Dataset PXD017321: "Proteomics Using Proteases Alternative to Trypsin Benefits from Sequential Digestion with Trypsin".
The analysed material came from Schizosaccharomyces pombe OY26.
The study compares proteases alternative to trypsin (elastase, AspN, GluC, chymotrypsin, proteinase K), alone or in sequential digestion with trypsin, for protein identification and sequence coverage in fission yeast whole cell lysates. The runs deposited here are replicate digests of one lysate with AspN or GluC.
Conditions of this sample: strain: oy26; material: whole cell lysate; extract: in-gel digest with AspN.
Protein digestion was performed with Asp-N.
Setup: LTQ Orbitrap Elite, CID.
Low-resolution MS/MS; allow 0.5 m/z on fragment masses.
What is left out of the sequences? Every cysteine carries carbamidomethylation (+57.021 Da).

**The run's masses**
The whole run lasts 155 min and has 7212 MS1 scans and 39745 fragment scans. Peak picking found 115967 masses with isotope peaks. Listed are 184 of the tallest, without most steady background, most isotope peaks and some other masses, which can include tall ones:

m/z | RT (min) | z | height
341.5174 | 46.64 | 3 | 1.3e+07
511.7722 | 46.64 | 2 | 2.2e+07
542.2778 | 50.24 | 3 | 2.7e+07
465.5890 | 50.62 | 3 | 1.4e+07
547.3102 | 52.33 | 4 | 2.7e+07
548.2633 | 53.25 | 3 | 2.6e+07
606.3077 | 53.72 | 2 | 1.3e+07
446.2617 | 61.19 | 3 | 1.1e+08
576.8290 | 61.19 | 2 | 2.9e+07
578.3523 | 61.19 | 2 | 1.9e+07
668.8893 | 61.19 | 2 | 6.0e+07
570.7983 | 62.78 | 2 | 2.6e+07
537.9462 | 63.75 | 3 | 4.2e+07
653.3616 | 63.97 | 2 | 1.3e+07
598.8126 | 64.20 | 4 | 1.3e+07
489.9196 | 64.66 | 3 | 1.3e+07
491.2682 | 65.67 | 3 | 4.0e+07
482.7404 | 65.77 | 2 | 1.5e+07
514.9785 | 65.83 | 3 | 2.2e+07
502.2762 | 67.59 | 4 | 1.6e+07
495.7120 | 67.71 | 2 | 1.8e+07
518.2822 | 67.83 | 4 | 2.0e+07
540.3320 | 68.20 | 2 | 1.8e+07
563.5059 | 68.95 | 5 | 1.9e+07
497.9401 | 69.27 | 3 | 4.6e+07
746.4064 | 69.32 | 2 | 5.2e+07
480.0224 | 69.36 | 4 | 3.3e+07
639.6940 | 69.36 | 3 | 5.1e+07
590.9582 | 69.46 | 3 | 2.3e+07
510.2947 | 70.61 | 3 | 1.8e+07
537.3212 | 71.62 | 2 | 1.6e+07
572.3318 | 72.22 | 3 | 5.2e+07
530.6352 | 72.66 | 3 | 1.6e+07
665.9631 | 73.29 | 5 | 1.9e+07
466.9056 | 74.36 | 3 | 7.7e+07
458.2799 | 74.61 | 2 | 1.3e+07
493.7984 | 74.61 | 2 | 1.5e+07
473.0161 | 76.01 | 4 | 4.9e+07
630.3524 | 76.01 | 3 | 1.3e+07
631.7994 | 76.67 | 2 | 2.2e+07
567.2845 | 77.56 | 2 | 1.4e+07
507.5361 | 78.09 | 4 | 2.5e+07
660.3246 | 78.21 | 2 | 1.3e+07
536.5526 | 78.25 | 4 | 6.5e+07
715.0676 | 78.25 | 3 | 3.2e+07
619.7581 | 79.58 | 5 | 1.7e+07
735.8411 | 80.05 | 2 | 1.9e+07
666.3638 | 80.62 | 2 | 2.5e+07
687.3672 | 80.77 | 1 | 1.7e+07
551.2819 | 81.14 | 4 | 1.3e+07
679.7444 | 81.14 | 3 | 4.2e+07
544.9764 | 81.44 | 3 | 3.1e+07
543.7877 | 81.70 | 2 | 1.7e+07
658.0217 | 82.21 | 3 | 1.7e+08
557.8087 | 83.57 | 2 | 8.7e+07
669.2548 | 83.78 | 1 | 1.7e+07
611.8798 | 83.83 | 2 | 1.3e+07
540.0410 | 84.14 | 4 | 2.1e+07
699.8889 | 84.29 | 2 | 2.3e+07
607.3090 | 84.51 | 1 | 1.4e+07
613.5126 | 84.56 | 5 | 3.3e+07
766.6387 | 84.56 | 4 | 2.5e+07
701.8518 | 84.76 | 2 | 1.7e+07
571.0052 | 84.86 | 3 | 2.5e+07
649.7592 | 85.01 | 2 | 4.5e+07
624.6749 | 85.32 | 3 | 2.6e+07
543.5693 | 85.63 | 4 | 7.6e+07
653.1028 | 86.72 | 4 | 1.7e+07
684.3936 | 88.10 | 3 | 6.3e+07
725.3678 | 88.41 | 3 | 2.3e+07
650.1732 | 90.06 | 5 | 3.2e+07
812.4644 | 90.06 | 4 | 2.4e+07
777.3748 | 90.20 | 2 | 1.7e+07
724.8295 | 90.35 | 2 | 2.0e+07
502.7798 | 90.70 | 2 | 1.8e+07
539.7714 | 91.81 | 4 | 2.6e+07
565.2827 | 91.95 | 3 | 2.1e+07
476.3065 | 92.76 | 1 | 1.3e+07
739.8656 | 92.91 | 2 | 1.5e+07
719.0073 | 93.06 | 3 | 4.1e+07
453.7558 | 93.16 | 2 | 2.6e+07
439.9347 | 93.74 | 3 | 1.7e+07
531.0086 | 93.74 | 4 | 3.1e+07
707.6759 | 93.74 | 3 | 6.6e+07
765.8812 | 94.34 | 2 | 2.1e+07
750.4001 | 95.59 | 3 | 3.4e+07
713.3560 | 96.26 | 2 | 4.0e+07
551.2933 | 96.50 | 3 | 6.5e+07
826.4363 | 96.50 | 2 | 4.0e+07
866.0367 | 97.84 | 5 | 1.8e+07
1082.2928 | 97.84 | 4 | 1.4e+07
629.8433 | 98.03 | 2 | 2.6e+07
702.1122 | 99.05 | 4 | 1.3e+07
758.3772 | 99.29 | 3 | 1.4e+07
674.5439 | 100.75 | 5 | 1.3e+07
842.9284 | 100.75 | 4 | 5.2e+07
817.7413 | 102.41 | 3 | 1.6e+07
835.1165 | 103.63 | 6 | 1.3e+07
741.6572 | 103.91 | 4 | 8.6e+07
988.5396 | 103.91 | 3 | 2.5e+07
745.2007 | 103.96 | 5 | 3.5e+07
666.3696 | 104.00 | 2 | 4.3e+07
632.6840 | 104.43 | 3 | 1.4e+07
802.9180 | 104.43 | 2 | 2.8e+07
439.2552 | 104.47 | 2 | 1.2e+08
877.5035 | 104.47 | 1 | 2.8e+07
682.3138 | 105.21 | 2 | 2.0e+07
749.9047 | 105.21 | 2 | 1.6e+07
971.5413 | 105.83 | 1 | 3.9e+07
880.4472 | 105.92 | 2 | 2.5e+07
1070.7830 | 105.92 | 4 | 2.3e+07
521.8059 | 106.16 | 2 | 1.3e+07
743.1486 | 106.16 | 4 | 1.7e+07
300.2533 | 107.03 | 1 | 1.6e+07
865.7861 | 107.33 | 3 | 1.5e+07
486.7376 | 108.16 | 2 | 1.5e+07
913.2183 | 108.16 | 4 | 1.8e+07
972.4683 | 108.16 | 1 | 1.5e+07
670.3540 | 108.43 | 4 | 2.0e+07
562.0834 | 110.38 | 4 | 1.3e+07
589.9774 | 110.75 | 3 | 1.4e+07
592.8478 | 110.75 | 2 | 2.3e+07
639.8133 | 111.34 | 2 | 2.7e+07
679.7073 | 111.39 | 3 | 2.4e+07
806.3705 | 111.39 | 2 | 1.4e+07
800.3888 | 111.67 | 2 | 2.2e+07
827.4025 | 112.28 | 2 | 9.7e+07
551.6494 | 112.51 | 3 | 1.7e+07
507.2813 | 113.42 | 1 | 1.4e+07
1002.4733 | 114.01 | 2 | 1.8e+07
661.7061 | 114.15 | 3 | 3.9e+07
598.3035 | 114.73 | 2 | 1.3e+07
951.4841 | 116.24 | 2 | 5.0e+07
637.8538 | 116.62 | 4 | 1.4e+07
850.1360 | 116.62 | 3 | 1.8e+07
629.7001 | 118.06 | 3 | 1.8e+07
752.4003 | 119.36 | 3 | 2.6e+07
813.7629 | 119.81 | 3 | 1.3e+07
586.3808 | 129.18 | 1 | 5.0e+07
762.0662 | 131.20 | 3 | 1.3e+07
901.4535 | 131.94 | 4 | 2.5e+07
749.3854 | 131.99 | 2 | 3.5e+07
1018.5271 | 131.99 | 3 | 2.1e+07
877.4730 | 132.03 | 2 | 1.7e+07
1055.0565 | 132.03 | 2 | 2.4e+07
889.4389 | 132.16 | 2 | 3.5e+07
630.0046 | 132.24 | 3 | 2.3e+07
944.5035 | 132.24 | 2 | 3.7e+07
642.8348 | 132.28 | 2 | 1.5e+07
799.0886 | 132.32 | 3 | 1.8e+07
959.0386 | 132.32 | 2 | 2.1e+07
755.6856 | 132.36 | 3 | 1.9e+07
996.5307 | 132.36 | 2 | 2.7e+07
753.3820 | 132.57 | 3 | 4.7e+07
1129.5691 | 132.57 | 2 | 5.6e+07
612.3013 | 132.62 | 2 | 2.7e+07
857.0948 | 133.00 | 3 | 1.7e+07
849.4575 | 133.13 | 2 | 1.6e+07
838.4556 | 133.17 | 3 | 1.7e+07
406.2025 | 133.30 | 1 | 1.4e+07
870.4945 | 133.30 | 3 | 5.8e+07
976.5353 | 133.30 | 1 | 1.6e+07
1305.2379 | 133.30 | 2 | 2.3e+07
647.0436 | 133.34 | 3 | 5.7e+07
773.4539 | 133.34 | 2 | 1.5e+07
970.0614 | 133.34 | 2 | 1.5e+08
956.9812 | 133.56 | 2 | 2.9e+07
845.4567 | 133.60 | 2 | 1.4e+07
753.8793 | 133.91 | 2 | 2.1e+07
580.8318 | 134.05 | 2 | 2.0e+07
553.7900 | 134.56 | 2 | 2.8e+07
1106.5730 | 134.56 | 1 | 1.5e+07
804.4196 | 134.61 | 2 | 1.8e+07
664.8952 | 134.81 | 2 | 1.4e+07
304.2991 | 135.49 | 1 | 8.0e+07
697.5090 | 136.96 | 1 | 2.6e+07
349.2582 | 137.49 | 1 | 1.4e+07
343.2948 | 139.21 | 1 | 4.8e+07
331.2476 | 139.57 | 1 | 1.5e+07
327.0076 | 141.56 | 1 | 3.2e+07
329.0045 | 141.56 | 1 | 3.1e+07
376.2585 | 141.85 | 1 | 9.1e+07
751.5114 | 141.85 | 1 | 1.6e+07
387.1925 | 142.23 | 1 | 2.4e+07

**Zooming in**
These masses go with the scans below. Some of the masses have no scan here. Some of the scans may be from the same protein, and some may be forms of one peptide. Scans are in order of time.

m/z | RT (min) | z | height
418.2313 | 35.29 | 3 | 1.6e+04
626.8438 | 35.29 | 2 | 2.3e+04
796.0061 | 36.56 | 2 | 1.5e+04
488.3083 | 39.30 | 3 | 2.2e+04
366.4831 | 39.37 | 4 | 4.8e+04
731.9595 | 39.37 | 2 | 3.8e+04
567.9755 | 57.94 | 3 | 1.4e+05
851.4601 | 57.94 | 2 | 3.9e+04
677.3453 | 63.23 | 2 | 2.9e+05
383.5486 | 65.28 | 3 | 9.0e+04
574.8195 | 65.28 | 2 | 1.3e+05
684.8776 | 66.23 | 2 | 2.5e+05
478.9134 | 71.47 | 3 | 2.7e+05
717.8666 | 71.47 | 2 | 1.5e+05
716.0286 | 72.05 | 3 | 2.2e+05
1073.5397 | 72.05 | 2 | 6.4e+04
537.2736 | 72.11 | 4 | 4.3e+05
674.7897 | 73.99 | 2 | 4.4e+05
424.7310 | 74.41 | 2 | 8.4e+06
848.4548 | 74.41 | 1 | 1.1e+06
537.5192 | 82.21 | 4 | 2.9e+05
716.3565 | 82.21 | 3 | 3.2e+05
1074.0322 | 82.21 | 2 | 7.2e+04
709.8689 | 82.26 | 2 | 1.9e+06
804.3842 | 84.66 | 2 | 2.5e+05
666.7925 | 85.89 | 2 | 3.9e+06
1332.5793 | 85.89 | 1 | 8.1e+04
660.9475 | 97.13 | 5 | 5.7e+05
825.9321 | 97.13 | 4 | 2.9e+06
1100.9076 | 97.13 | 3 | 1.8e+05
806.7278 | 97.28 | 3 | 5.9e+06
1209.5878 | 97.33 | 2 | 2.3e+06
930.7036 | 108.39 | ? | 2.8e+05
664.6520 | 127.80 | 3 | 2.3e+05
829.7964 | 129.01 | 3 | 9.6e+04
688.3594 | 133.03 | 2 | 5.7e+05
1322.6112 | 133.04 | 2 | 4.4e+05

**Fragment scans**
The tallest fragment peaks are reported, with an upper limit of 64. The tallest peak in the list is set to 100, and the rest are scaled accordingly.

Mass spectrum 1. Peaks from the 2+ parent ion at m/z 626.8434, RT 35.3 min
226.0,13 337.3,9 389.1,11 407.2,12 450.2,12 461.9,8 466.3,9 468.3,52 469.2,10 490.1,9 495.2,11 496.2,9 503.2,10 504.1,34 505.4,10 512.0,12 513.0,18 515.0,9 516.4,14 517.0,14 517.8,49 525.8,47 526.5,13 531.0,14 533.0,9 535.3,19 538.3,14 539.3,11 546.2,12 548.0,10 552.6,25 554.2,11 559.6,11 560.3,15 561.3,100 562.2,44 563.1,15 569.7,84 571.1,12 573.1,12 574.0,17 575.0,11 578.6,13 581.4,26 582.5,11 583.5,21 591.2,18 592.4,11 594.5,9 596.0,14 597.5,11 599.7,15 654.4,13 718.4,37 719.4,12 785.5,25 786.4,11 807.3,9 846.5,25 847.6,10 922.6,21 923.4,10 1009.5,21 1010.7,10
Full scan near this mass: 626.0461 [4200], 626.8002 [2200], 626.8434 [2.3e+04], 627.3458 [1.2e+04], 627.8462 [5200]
Fragment annotation: 468.3: y5+ | 581.4: y6+ +I | 718.4: y7+ +H | 846.5: y8+ +K | 1009.5: y9+ +Y | 505.4: y9++ | 569.7: y10++ +K | 407.2: b3+ +DKY | 535.3: b4+ +K | 785.5: b6+ +HI | 922.6: b7+ +H | 525.8: b9++ +GA | 561.3: b10++ +A | 389.1: b3-H2O+ | 654.4: b5-H2O+ | 469.2: y5+ 13C | 582.5: y6+ 13C | 719.4: y7+ 13C | 786.4: b6+ 13C | 847.6: y8+ 13C | 923.4: b7+ 13C | 1010.7: y9+ 13C
Putative peptide: DKYKHIHGAAL
Posterior probability: 0.99

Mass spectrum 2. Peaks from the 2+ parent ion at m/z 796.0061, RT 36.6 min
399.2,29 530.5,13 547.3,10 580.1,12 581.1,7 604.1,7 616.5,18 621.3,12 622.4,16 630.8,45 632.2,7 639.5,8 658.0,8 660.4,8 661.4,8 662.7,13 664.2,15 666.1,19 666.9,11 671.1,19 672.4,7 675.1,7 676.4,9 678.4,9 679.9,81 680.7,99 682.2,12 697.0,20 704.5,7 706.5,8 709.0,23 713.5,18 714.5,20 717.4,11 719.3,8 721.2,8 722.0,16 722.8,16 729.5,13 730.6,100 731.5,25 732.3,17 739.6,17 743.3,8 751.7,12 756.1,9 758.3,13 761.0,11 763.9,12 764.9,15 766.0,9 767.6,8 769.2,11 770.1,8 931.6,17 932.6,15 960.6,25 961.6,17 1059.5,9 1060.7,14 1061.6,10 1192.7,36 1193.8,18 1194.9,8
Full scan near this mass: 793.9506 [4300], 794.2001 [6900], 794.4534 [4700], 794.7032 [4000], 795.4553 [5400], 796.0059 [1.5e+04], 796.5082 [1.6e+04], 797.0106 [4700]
Fragment annotation: 660.4: y6+ | 1192.7: y11+ | 399.2: b4+ | 931.6: b9+ | 1059.5: b10+ +K | 630.8: b12++ +SL | 679.9: b13++ +V | 730.6: b14++ +T | 678.4: b7-NH3+ | 1193.8: y11+ 13C
Putative peptide: KAAKPKAVHKSLVTL
Posterior probability: 0.70
Next best: RVLYKAKSSLLVTL, probability 0.30
Different peptides fit this precursor.

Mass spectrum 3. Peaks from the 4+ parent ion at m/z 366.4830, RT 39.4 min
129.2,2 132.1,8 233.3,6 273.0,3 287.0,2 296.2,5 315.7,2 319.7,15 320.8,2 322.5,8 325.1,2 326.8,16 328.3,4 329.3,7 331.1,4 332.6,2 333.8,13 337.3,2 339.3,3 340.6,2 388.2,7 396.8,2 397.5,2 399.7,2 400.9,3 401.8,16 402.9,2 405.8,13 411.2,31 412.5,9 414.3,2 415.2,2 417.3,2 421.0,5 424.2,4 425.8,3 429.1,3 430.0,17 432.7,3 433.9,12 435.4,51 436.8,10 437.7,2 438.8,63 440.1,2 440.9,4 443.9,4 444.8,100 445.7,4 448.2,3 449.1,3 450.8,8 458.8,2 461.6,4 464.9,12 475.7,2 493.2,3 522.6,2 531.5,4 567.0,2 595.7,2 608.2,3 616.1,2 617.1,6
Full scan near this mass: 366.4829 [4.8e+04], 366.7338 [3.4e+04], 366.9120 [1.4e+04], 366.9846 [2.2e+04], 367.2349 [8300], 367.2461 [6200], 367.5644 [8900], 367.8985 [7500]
Fragment annotation: 132.1: y1+ +L | 233.3: y2+ +T | 464.9: y13+++ | 333.8: b7++ | 411.2: b12+++ | 444.8: b13+++ +T
Putative peptide: AAKPKAVHKSLVTL
Posterior probability: 0.99

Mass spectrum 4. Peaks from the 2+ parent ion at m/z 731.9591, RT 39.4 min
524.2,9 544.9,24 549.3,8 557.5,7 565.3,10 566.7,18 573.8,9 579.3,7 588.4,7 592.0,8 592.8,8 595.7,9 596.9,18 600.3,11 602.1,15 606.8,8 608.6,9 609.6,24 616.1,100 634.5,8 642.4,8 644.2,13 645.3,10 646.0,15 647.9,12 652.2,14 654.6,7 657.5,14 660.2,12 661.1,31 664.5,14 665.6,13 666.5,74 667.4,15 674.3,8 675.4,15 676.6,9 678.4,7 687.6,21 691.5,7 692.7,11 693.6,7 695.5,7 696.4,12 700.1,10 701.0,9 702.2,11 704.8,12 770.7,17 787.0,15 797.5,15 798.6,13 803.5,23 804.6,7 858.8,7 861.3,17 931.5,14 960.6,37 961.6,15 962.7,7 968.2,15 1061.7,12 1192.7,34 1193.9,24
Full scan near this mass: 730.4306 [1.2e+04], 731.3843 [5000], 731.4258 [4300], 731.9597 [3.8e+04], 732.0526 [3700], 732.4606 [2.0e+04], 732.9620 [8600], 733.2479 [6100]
Fragment annotation: 797.5: y7+ | 1192.7: y11+ | 596.9: y11++ | 661.1: y12++ +K | 666.5: b7+ | 803.5: b8+ +H | 931.5: b9+ +K | 616.1: b12++ +SLV | 642.4: y6-H2O+ | 549.3: b6-H2O+ | 667.4: b7+ 13C | 804.6: b8+ 13C | 1193.9: y11+ 13C
Putative peptide: AAKPKAVHKSLVTL
Posterior probability: 0.99

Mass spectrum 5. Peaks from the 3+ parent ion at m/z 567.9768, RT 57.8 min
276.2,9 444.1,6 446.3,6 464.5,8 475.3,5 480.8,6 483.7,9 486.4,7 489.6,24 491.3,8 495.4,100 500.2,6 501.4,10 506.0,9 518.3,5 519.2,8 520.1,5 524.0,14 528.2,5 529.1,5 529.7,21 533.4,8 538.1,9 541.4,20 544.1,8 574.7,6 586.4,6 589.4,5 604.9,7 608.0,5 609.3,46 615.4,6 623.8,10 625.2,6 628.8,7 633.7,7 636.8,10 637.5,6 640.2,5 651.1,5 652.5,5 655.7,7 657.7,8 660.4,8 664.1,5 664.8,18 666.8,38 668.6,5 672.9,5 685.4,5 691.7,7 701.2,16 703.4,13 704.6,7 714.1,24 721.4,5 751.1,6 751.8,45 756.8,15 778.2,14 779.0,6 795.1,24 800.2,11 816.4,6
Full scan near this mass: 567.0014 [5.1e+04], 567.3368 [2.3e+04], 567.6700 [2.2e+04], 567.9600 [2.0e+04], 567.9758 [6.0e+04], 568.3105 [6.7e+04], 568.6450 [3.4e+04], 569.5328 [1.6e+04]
Fragment annotation: 276.2: y2+ +KE | 446.3: y4+ +AV | 703.4: y6+ +EQ | 816.4: y7+ +L | 586.4: y10++ +RQA | 636.8: y11++ +T | 701.2: y12++ +Q | 751.8: y13++ +T | 501.4: y13+++ | 795.1: y14++ +S | 664.8: b12++ | 714.1: b13++ +V | 778.2: b14++ +K | 495.4: y13-H2O+++ | 491.3: b9-H2O++
Putative peptide: LSTQTRQALEQAVKE
Posterior probability: 0.99

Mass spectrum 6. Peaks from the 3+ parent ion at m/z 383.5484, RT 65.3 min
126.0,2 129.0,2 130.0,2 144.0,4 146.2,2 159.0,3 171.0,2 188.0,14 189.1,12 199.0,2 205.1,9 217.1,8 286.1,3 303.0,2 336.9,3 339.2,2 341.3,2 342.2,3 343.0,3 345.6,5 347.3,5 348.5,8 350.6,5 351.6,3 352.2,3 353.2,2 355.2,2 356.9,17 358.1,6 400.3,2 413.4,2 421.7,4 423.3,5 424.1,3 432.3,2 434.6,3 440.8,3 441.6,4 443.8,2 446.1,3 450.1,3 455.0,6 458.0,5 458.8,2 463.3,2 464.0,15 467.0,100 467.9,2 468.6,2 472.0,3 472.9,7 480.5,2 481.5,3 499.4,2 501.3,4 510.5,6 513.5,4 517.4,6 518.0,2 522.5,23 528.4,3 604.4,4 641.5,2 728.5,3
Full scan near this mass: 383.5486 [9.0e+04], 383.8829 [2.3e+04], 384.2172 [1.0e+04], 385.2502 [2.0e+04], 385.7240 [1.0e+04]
Fragment annotation: 205.1: y1+ +W | 604.4: y5+ | 467.0: y8++ +SLK | 217.1: b2+ +DT | 188.0: y1-NH3+ | 464.0: b9-H2O++ | 159.0: imm. W
Putative peptide: DTSLKAKSLW
Posterior probability: 0.99

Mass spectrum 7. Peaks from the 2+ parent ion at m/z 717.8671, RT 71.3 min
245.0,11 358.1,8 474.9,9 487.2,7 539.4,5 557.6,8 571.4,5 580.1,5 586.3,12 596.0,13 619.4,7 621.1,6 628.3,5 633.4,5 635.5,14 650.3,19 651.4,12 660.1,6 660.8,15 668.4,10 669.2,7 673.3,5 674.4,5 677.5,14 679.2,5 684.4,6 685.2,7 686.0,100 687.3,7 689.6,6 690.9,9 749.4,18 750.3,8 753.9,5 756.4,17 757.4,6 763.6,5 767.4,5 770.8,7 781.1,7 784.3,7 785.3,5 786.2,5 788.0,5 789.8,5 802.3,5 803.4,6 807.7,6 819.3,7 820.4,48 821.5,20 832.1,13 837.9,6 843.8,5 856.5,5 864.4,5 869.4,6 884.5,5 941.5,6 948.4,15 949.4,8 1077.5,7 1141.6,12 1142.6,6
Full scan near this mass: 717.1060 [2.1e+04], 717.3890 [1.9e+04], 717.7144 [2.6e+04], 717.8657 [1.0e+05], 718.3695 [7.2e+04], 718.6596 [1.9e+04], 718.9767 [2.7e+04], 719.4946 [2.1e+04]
Fragment annotation: 650.3: y5+ | 749.4: y6+ +V | 820.4: y7+ +A | 948.4: y8+ +K | 474.9: y8++ | 1077.5: y9+ +E | 539.4: y9++ | 596.0: y10++ +L | 660.8: y11++ +E | 245.0: b2+ +DE | 358.1: b3+ +L | 487.2: b4+ +E | 941.5: b8+ | 1141.6: b10+ +SI | 635.5: b11++ +Q | 802.3: y7-H2O+ | 803.4: y7-NH3+ | 668.4: b6-H2O+ | 767.4: b7-H2O+ | 750.3: y6+ 13C | 821.5: y7+ 13C | 949.4: y8+ 13C | 1142.6: b10+ 13C
Putative peptide: DELEKAVRSIQM[Oxidation]
Posterior probability: 0.99

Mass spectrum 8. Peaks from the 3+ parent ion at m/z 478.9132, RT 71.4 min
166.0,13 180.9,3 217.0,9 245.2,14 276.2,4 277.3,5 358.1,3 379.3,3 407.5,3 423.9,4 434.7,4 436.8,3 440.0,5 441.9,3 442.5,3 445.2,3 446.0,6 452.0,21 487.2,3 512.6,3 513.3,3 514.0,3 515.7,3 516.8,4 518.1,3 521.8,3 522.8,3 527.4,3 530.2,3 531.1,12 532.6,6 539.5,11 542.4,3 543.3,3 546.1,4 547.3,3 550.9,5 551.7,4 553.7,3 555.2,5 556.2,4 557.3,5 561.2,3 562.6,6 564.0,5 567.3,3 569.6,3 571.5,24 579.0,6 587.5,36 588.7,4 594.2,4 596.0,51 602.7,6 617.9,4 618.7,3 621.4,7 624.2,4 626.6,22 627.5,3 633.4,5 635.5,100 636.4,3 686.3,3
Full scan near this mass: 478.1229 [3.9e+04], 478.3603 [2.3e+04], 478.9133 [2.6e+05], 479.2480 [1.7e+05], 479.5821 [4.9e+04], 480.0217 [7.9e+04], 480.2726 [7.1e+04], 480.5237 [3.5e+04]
Same neutral mass as scan 7, at another charge and at about the same time. Recurring here: that scan's b2+, b3+, b4+, b11++, y9++ and y10++.
Fragment annotation: 166.0: y1+ +M[Oxidation] | 539.5: y9++ | 596.0: y10++ +L | 245.2: b2+ +DE | 358.1: b3+ +L | 487.2: b4+ +E | 686.3: b6+ +KA | 571.5: b10++ | 635.5: b11++ +Q | 626.6: b11-H2O++ | 217.0: a2+
Putative peptide: DELEKAVRSIQM[Oxidation]
Posterior probability: 0.99

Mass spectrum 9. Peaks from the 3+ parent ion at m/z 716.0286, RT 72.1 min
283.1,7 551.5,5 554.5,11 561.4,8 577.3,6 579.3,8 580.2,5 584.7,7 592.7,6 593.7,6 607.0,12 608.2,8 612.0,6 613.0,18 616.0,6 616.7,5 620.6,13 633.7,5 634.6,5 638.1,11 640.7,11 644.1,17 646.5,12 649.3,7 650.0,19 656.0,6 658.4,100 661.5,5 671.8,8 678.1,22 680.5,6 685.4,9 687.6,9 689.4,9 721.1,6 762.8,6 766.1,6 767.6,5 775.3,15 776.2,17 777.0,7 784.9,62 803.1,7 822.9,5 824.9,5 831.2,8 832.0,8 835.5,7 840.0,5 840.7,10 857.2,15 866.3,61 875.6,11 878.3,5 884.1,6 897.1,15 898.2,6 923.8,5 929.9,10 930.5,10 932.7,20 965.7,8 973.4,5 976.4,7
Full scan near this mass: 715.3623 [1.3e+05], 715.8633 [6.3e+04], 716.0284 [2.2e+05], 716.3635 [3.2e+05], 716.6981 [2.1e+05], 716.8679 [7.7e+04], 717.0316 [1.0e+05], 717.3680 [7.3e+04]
Fragment annotation: 283.1: y2+ +TY | 866.3: y14++ | 929.9: y15++ +K | 620.6: y15+++ | 965.7: y16++ +A | 644.1: y16+++ | 678.1: y17+++ +T | 579.3: b5+ | 840.7: b14++ | 897.1: b15++ +I | 932.7: b16++ +A | 577.3: y5-H2O+ | 857.2: y14-H2O++ | 561.4: b5-H2O+ | 658.4: b6-H2O+
Putative peptide: DTAKYPNGARWYKQIATY
Posterior probability: 0.99

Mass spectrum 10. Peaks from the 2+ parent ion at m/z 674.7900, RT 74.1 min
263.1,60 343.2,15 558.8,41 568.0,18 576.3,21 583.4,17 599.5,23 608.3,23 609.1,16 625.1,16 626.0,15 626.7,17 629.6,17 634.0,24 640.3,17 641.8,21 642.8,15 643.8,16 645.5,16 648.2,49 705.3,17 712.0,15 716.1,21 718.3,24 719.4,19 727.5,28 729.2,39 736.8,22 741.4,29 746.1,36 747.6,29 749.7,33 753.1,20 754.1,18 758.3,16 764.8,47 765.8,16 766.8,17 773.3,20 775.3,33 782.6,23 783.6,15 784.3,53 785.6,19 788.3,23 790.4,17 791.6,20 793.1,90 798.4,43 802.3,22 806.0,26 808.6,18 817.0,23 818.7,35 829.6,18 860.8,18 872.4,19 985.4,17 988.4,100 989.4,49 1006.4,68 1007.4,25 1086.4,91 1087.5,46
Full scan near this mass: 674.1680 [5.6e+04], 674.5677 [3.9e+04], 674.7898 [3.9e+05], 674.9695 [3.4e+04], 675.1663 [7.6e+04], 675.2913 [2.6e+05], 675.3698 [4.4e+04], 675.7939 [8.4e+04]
Fragment annotation: 263.1: y2+ +PM[Oxidation] | 608.3: y5+ +DET | 1006.4: y8+ +PWD | 568.0: y9++ +K | 343.2: b3+ +DVK | 741.4: b6+ +PWD | 985.4: b8+ +DE | 1086.4: b9+ +T | 1007.4: y8+ 13C | 1087.5: b9+ 13C
Putative peptide: DVKPWDDETPM[Oxidation]
Posterior probability: 0.99

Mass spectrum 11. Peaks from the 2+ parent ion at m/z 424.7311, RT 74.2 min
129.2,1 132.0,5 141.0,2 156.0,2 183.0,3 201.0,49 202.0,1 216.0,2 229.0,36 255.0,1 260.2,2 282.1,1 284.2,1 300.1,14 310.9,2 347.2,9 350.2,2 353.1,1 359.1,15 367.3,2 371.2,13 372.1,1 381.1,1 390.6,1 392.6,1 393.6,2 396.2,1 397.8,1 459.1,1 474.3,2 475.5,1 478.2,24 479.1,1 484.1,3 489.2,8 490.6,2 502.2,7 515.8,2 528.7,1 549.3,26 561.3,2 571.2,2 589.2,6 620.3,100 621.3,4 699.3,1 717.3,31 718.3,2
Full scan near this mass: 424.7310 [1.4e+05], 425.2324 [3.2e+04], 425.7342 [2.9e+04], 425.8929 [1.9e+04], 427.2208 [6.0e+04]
Fragment annotation: 132.0: y1+ +L | 347.2: y3+ +SK | 478.2: y4+ +M | 549.3: y5+ +A | 620.3: y6+ +A | 229.0: b2+ +DI | 300.1: b3+ +A | 371.2: b4+ +A | 502.2: b5+ +M | 589.2: b6+ +S | 717.3: b7+ +K | 359.1: b7++ | 484.1: b5-H2O+ | 201.0: a2+ | 372.1: b4+ 13C | 479.1: y4+ 13C | 621.3: y6+ 13C | 718.3: b7+ 13C
Putative peptide: DIAAMSKL
Posterior probability: 0.99

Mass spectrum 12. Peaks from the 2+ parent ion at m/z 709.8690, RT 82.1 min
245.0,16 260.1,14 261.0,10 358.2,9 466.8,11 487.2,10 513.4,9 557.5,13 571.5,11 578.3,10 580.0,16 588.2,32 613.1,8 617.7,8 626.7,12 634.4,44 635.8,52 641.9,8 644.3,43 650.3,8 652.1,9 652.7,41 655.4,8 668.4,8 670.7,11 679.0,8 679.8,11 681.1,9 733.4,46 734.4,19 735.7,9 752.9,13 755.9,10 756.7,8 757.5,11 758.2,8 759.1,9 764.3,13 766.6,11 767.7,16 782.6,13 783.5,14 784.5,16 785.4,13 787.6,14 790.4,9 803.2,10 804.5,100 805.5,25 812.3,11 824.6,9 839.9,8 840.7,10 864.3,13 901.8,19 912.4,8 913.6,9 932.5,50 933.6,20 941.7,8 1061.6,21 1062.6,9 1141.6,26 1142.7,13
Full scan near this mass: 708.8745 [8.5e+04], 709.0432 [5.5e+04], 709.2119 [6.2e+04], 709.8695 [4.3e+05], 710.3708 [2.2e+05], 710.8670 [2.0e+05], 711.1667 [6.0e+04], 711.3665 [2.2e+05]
Against scan 8, this peptide measures about 15.99 Da lighter. Recurring here: that scan's b2+, b3+ and b4+. Shifted by that mass, divided by the ion's charge: that scan's y10++ to 588.2.
Fragment annotation: 634.4: y5+ | 733.4: y6+ +V | 804.5: y7+ +A | 932.5: y8+ +K | 466.8: y8++ | 1061.6: y9+ +E | 588.2: y10++ +L | 652.7: y11++ +E | 245.0: b2+ +DE | 358.2: b3+ +L | 487.2: b4+ +E | 1141.6: b10+ | 260.1: y2-H2O+ | 668.4: b6-H2O+ | 757.5: a7+ | 734.4: y6+ 13C | 805.5: y7+ 13C | 933.6: y8+ 13C | 1062.6: y9+ 13C | 1142.7: b10+ 13C
Putative peptide: DELEKAVRSIQM
Posterior probability: 0.99

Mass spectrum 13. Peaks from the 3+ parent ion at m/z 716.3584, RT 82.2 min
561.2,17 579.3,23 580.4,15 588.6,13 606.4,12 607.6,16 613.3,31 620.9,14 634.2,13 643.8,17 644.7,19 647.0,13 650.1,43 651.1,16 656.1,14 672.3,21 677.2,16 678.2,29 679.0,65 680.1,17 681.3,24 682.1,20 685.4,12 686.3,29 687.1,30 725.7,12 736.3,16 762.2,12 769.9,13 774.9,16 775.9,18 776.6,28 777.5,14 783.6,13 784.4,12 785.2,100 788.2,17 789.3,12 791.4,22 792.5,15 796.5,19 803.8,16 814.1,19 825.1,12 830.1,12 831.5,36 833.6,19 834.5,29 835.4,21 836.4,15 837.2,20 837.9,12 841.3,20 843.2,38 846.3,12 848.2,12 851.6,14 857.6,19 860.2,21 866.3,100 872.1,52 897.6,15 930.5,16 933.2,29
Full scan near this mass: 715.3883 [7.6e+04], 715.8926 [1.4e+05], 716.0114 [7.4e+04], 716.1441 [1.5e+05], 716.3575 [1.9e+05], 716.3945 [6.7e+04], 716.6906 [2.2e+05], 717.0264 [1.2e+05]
Against scan 9, this peptide measures about 0.99 Da heavier. Recurring here: that scan's b5+, b16++ and y14++.
Fragment annotation: 679.0: y11++ | 736.3: y12++ +N[Deamidated] | 785.2: y13++ +P | 866.3: y14++ +Y | 930.5: y15++ +K | 579.3: b5+ | 791.4: b7+ +PN[Deamidated] | 897.6: b15++ | 933.2: b16++ +A
Putative peptide: DTAKYPN[Deamidated]GARWYKQIATY
Posterior probability: 0.90

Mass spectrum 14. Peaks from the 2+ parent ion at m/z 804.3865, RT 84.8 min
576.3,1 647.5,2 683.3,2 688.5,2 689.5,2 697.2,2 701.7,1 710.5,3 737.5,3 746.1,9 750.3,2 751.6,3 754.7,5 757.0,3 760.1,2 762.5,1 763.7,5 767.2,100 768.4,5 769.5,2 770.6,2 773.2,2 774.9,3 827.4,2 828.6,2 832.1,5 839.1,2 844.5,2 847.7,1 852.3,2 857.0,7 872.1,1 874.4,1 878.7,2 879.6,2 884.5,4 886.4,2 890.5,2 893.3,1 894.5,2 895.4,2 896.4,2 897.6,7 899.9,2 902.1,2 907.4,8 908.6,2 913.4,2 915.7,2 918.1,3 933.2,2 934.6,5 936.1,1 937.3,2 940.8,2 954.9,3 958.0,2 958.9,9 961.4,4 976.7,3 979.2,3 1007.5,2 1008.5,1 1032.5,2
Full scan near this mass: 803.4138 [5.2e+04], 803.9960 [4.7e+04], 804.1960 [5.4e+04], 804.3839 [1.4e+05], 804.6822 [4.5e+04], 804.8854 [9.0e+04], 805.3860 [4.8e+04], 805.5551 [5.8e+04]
Fragment annotation: 961.4: y8+ | 1032.5: y9+ +A | 746.1: b13++
Putative peptide: DALLYAPCEKEEAV
Posterior probability: 0.90

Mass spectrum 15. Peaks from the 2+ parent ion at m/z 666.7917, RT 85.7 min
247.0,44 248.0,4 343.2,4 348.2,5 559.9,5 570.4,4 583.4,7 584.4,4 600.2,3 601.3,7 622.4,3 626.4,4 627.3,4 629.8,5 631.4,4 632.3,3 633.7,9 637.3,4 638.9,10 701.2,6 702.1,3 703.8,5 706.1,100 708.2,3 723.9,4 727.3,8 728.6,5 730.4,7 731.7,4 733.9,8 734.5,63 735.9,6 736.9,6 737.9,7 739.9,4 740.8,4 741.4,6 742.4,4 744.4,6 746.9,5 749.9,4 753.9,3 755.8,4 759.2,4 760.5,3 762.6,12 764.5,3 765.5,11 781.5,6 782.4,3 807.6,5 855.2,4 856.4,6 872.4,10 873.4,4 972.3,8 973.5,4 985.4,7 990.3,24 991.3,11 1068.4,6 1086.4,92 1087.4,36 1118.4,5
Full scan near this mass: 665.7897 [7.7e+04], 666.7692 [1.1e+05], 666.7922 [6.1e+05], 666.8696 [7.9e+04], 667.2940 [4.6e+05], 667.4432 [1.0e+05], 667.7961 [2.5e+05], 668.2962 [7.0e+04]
Relative to scan 10, the neutral mass is about 16.00 Da lighter. Recurring here: scan 10's b3+, b6+, b8+ and b9+. Moved by the same mass: that scan's y2+ to 247.0, y8+ to 990.3.
Fragment annotation: 247.0: y2+ +PM | 348.2: y3+ +T | 990.3: y8+ | 1118.4: y9+ +K | 343.2: b3+ +DVK | 626.4: b5+ +PW | 741.4: b6+ +D | 856.4: b7+ +D | 985.4: b8+ +E | 1086.4: b9+ +T | 972.3: y8-H2O+ | 1068.4: b9-H2O+ | 991.3: y8+ 13C | 1087.4: b9+ 13C
Putative peptide: DVKPWDDETPM
Posterior probability: 0.99

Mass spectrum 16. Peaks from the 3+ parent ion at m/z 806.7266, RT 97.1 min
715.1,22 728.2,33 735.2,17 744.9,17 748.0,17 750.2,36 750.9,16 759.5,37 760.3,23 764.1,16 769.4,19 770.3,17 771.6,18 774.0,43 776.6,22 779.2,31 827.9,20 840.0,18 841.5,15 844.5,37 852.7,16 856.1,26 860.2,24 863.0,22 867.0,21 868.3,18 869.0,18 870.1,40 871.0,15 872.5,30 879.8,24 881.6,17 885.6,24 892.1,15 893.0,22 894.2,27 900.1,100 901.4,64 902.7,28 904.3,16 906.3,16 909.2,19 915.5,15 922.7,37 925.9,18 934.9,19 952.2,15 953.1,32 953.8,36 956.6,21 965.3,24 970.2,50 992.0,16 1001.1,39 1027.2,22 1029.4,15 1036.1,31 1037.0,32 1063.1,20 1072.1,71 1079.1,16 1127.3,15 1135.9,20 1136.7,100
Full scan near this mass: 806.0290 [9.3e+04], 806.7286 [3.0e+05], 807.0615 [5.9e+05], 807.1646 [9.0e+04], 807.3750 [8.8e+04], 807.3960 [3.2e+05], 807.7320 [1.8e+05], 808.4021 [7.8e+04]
Fragment annotation: 844.5: y9+ | 901.4: y10+ +G | 953.1: y20++ | 769.4: b8+ | 759.5: b15++ | 1036.1: b22++
Putative peptide: DLATLPGTAKEVSAYGPEGAAAAEE
Posterior probability: 0.90

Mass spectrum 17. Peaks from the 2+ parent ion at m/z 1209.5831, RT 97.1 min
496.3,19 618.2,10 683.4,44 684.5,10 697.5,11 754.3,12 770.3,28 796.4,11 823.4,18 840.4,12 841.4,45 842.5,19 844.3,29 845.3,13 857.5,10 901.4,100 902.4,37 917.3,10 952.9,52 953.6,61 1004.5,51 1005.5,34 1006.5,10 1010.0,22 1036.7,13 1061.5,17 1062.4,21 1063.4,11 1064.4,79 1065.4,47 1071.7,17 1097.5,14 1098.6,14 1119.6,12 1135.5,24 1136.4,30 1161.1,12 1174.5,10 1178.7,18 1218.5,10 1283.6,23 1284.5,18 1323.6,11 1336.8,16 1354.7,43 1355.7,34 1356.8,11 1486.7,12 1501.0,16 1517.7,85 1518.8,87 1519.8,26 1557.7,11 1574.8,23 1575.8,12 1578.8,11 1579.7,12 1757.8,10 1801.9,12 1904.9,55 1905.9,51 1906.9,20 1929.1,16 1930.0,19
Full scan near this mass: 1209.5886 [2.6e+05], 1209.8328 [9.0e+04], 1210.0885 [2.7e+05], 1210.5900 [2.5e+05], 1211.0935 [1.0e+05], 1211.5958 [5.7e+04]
Same neutral mass as scan 16, at another charge and at about the same time. The peaks in common include that scan's y9+, y10+ and y20++.
Fragment annotation: 618.2: y7+ | 844.3: y9+ +PE | 901.4: y10+ +G | 1064.4: y11+ +Y | 1135.5: y12+ +A | 1578.8: y16+ | 1904.9: y20+ | 952.9: y20++ | 840.4: b9+ | 1097.5: b11+ +KE | 1283.6: b13+ +VS | 1354.7: b14+ +A | 1517.7: b15+ +Y | 1574.8: b16+ +G | 1071.7: b23++ | 496.3: b5-H2O+ | 823.4: b9-NH3+ | 1336.8: b14-H2O+ | 1557.7: b16-NH3+ | 845.3: y9+ 13C | 902.4: y10+ 13C | 1065.4: y11+ 13C | 1284.5: b13+ 13C | 1355.7: b14+ 13C | 1518.8: b15+ 13C | 1575.8: b16+ 13C | 1579.7: y16+ 13C | 1905.9: y20+ 13C
Putative peptide: DLATLPGTAKEVSAYGPEGAAAAEE
Posterior probability: 0.90

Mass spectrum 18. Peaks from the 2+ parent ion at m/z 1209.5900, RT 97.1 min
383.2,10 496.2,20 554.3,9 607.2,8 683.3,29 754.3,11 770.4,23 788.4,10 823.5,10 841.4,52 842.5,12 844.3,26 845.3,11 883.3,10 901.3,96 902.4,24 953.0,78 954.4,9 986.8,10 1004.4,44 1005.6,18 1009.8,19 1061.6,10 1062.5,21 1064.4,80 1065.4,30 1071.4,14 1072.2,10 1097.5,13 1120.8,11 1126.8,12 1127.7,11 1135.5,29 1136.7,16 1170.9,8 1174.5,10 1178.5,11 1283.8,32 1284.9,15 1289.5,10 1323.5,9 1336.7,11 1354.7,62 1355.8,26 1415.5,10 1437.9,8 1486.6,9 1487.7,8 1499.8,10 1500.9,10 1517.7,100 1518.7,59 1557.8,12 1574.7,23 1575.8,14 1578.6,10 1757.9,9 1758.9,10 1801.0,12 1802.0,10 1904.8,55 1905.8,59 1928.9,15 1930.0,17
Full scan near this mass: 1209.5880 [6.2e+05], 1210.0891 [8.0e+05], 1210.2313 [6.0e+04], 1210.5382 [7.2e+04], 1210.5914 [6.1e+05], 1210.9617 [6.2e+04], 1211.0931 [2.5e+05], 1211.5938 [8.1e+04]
The same neutral mass as scan 16, at another charge and at about the same time. The peaks in common include that scan's y9+, y10+ and y20++.
Fragment annotation: 844.3: y9+ | 901.3: y10+ +G | 1064.4: y11+ +Y | 1135.5: y12+ +A | 1578.6: y16+ | 1904.8: y20+ | 953.0: y20++ | 1097.5: b11+ | 1283.8: b13+ +VS | 1354.7: b14+ +A | 1517.7: b15+ +Y | 1574.7: b16+ +G | 1801.0: b18+ +PE | 1928.9: b20+ +GA | 883.3: y10-H2O+ | 383.2: b4-H2O+ | 496.2: b5-H2O+ | 1336.7: b14-H2O+ | 1557.8: b16-NH3+ | 845.3: y9+ 13C | 902.4: y10+ 13C | 1065.4: y11+ 13C | 1136.7: y12+ 13C | 1284.9: b13+ 13C | 1355.8: b14+ 13C | 1518.7: b15+ 13C | 1575.8: b16+ 13C | 1802.0: b18+ 13C | 1905.8: y20+ 13C | 1930.0: b20+ 13C
Putative peptide: DLATLPGTAKEVSAYGPEGAAAAEE
Posterior probability: 0.90

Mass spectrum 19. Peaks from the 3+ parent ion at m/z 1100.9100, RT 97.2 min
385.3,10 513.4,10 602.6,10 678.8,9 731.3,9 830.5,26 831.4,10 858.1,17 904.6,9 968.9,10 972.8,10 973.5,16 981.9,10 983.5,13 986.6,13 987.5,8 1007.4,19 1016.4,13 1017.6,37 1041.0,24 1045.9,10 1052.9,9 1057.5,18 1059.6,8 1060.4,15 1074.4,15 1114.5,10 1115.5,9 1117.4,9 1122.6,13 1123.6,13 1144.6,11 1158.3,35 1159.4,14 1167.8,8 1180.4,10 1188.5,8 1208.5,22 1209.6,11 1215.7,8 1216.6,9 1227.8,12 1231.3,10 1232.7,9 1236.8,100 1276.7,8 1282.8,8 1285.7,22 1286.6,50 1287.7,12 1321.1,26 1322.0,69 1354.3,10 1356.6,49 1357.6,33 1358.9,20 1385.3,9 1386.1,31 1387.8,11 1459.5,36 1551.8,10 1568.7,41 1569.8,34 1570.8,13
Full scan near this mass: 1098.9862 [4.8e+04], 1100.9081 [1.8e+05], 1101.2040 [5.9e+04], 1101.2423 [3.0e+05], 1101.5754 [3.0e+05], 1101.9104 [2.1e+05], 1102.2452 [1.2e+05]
Fragment annotation: 1356.6: y11+ | 678.8: y11++ | 1568.7: y13+ +PN[Deamidated] | 1016.4: y17++ | 1074.4: y18++ +D | 1122.6: y19++ +P | 1158.3: y20++ +A | 1285.7: y23++ +VGV | 1321.1: y24++ +A | 1385.3: y25++ +K | 385.3: b4+ | 731.3: b7+ +FKA | 830.5: b8+ +V | 986.6: b10+ +GV | 1057.5: b11+ +A | 973.5: b19++ | 983.5: b27+++ | 1276.7: y23-H2O++ | 831.4: b8+ 13C | 987.5: b10+ 13C | 1357.6: y11+ 13C
Putative peptide: DAVVFKAVGVAPDTAKYPN[Deamidated]GARWYKQIATY
Posterior probability: 0.85

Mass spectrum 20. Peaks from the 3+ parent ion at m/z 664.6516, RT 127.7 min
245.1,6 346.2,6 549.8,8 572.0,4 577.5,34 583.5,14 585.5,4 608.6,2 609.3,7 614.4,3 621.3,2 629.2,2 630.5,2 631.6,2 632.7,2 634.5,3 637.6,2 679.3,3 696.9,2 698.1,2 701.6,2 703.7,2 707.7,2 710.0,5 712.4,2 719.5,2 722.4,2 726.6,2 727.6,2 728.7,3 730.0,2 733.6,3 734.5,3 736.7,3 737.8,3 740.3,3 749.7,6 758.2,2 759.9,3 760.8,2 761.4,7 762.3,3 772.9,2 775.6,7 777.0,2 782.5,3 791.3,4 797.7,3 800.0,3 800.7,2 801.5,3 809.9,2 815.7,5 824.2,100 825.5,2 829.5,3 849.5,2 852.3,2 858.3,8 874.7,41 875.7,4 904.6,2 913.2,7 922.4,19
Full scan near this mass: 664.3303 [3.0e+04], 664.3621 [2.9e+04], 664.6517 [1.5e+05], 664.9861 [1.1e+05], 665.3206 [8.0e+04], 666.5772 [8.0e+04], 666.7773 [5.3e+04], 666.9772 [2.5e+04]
Against scan 12, this peptide measures about 573.21 Da heavier. Recurring here: that scan's b2+ and y5+. Shifted by that mass, divided by the ion's charge: scan 12's y10++ to 874.7 (y15++ here).
Fragment annotation: 634.5: y5+ | 710.0: y12++ | 824.2: y14++ +PM | 549.8: y14+++ | 874.7: y15++ +T | 583.5: y15+++ | 245.1: b2+ +DE | 346.2: b3+ +T | 858.3: b15++ | 922.4: b16++ +Q | 577.5: y15-H2O+++
Putative peptide: DETPMDELEKAVRSIQM
Posterior probability: 0.99

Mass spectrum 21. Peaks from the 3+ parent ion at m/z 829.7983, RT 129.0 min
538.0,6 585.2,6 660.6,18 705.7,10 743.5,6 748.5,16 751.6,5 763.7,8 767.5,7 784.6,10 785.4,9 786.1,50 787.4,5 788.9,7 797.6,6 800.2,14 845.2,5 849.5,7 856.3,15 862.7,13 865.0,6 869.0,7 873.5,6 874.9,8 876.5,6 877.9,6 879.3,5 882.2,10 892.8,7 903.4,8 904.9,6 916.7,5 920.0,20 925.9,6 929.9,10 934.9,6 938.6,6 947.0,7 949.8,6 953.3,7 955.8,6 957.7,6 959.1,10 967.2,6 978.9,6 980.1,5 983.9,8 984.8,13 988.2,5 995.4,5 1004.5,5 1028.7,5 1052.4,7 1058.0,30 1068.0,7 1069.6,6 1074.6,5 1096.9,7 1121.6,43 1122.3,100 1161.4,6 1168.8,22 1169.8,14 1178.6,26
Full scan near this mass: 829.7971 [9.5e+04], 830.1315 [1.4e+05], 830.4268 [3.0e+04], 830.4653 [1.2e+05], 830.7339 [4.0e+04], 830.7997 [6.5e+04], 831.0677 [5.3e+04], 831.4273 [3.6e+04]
Fragment annotation: 763.7: y6+ | 862.7: y7+ +V | 660.6: y12++ | 959.1: y18++ | 1168.8: b11+ | 920.0: b18++ | 1058.0: b20++ +KF | 705.7: b20+++ | 1121.6: b21++ +Q | 748.5: b21+++ | 1178.6: b22++ +I | 786.1: b22+++ | 938.6: b9-H2O+ | 1169.8: b11+ 13C
Putative peptide: DGLVWGLSKLVPVGFGVNKFQIN
Posterior probability: 0.99

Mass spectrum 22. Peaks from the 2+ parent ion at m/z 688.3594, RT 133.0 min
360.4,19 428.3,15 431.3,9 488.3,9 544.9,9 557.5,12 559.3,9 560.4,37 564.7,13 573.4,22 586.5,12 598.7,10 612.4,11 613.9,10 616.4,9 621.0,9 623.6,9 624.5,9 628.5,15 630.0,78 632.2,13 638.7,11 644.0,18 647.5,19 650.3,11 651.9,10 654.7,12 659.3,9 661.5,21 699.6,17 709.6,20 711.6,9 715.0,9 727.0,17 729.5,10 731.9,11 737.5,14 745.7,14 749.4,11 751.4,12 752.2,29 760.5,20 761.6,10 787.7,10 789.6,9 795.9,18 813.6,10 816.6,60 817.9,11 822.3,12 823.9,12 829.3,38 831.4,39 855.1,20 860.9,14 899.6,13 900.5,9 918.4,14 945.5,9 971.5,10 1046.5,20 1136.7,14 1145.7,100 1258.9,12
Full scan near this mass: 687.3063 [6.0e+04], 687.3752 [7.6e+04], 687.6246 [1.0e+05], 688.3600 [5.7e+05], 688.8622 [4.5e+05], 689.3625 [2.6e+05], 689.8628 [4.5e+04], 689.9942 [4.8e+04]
Fragment annotation: 616.4: y6+ | 729.5: y7+ +L | 816.6: y8+ +S | 945.5: y9+ +E | 360.4: b3+ +DMI | 431.3: b4+ +A | 560.4: b5+ +E | 647.5: b6+ +S | 760.5: b7+ +L | 831.4: b8+ +A | 918.4: b9+ +S | 1046.5: b10+ +Q | 1145.7: b11+ +V | 1258.9: b12+ +L | 711.6: y7-H2O+ | 813.6: b8-H2O+ | 761.6: b7+ 13C
Putative peptide: DMIAESLASQVLV
Posterior probability: 0.99

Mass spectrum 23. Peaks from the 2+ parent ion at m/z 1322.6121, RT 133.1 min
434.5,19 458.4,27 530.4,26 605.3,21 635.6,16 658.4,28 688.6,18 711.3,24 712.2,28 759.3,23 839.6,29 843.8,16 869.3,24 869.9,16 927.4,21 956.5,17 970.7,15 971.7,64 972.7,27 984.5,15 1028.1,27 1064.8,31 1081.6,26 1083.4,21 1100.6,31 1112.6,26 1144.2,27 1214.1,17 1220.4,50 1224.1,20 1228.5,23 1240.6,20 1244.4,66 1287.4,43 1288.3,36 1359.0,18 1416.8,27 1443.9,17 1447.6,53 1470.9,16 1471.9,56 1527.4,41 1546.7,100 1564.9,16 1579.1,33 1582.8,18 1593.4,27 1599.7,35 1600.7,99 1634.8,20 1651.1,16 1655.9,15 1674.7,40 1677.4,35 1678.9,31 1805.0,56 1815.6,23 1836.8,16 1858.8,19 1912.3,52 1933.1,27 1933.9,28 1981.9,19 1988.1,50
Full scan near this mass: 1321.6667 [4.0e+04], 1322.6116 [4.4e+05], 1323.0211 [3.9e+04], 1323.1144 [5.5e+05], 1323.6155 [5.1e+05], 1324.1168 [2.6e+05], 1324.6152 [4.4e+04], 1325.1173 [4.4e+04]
Fragment annotation: 712.2: y6+ | 1287.4: y11+ | 1416.8: y12+ +E | 458.4: b4+ | 658.4: b6+ +SL | 971.7: b9+ +EAL | 1228.5: b11+ +QE | 1470.9: b13+ +EL | 1599.7: b14+ +E | 1933.1: b17+ +GFE | 1081.6: b10-H2O+ | 1582.8: b14-NH3+ | 759.3: a7+ | 972.7: b9+ 13C | 1288.3: y11+ 13C | 1933.9: b17+ 13C
Putative peptide: DDKVSLEALQEELEGFEDYVQST
Posterior probability: 0.90

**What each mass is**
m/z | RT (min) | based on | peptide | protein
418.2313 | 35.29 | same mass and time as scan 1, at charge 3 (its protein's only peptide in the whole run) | DKYKHIHGAAL | SPCC1223.09 (rests on one peptide)
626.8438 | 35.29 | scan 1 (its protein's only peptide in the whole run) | DKYKHIHGAAL | SPCC1223.09 (rests on one peptide)
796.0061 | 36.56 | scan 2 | KAAKPKAVHKSLVTL (uncertain) | tef5, if the peptide is right
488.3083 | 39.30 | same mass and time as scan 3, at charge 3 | AAKPKAVHKSLVTL | tef5
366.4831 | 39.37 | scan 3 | AAKPKAVHKSLVTL | tef5
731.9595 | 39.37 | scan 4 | AAKPKAVHKSLVTL | tef5
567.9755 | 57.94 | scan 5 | LSTQTRQALEQAVKE | grx5
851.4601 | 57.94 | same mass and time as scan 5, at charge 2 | LSTQTRQALEQAVKE | grx5
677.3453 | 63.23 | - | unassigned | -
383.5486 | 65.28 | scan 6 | DTSLKAKSLW | puf6
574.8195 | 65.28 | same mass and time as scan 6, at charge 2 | DTSLKAKSLW | puf6
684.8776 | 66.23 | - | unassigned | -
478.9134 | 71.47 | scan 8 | DELEKAVRSIQM[Oxidation] | tef5
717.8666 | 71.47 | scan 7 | DELEKAVRSIQM[Oxidation] | tef5
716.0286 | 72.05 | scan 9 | DTAKYPNGARWYKQIATY | tef5
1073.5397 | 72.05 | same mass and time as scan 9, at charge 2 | DTAKYPNGARWYKQIATY | tef5
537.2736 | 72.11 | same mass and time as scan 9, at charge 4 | DTAKYPNGARWYKQIATY | tef5
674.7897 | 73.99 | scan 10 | DVKPWDDETPM[Oxidation] | tef5
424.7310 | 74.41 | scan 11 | DIAAMSKL | tef5
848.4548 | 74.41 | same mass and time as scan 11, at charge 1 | DIAAMSKL | tef5
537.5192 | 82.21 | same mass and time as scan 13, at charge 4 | DTAKYPN[Deamidated]GARWYKQIATY | tef5
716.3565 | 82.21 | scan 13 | DTAKYPN[Deamidated]GARWYKQIATY | tef5
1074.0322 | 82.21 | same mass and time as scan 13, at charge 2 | DTAKYPN[Deamidated]GARWYKQIATY | tef5
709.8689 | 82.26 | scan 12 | DELEKAVRSIQM | tef5
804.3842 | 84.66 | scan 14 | DALLYAPCEKEEAV | puf6
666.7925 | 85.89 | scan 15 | DVKPWDDETPM | tef5
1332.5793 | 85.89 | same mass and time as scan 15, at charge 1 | DVKPWDDETPM | tef5
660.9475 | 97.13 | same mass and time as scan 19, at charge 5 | DAVVFKAVGVAPDTAKYPN[Deamidated]GARWYKQIATY | tef5
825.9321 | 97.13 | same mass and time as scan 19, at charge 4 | DAVVFKAVGVAPDTAKYPN[Deamidated]GARWYKQIATY | tef5
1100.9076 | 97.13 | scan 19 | DAVVFKAVGVAPDTAKYPN[Deamidated]GARWYKQIATY | tef5
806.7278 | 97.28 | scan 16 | DLATLPGTAKEVSAYGPEGAAAAEE | tef5
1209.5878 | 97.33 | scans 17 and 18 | DLATLPGTAKEVSAYGPEGAAAAEE | tef5
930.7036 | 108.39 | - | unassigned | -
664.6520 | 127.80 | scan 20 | DETPMDELEKAVRSIQM | tef5
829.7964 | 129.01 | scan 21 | DGLVWGLSKLVPVGFGVNKFQIN | tef5
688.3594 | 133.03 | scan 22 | DMIAESLASQVLV | puf6
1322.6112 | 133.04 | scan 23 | DDKVSLEALQEELEGFEDYVQST | tef5

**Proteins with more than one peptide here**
- Scans 3, 4, 7, 8, 9, 10, 11, 12, 13, 15, 16, 17, 18, 19, 20, 21 and 23: 10 peptides of Elongation factor 1-beta (tef5, O74173). These scans cover residues 34-88, 120-179 and 184-214 of its 214 residues. Scan 2 may belong here too.
- Scans 6, 14 and 22: 3 peptides of Pumilio homology domain family member 6 (puf6, Q9UU76). These scans cover residues 128-137 and 499-525 of its 642 residues.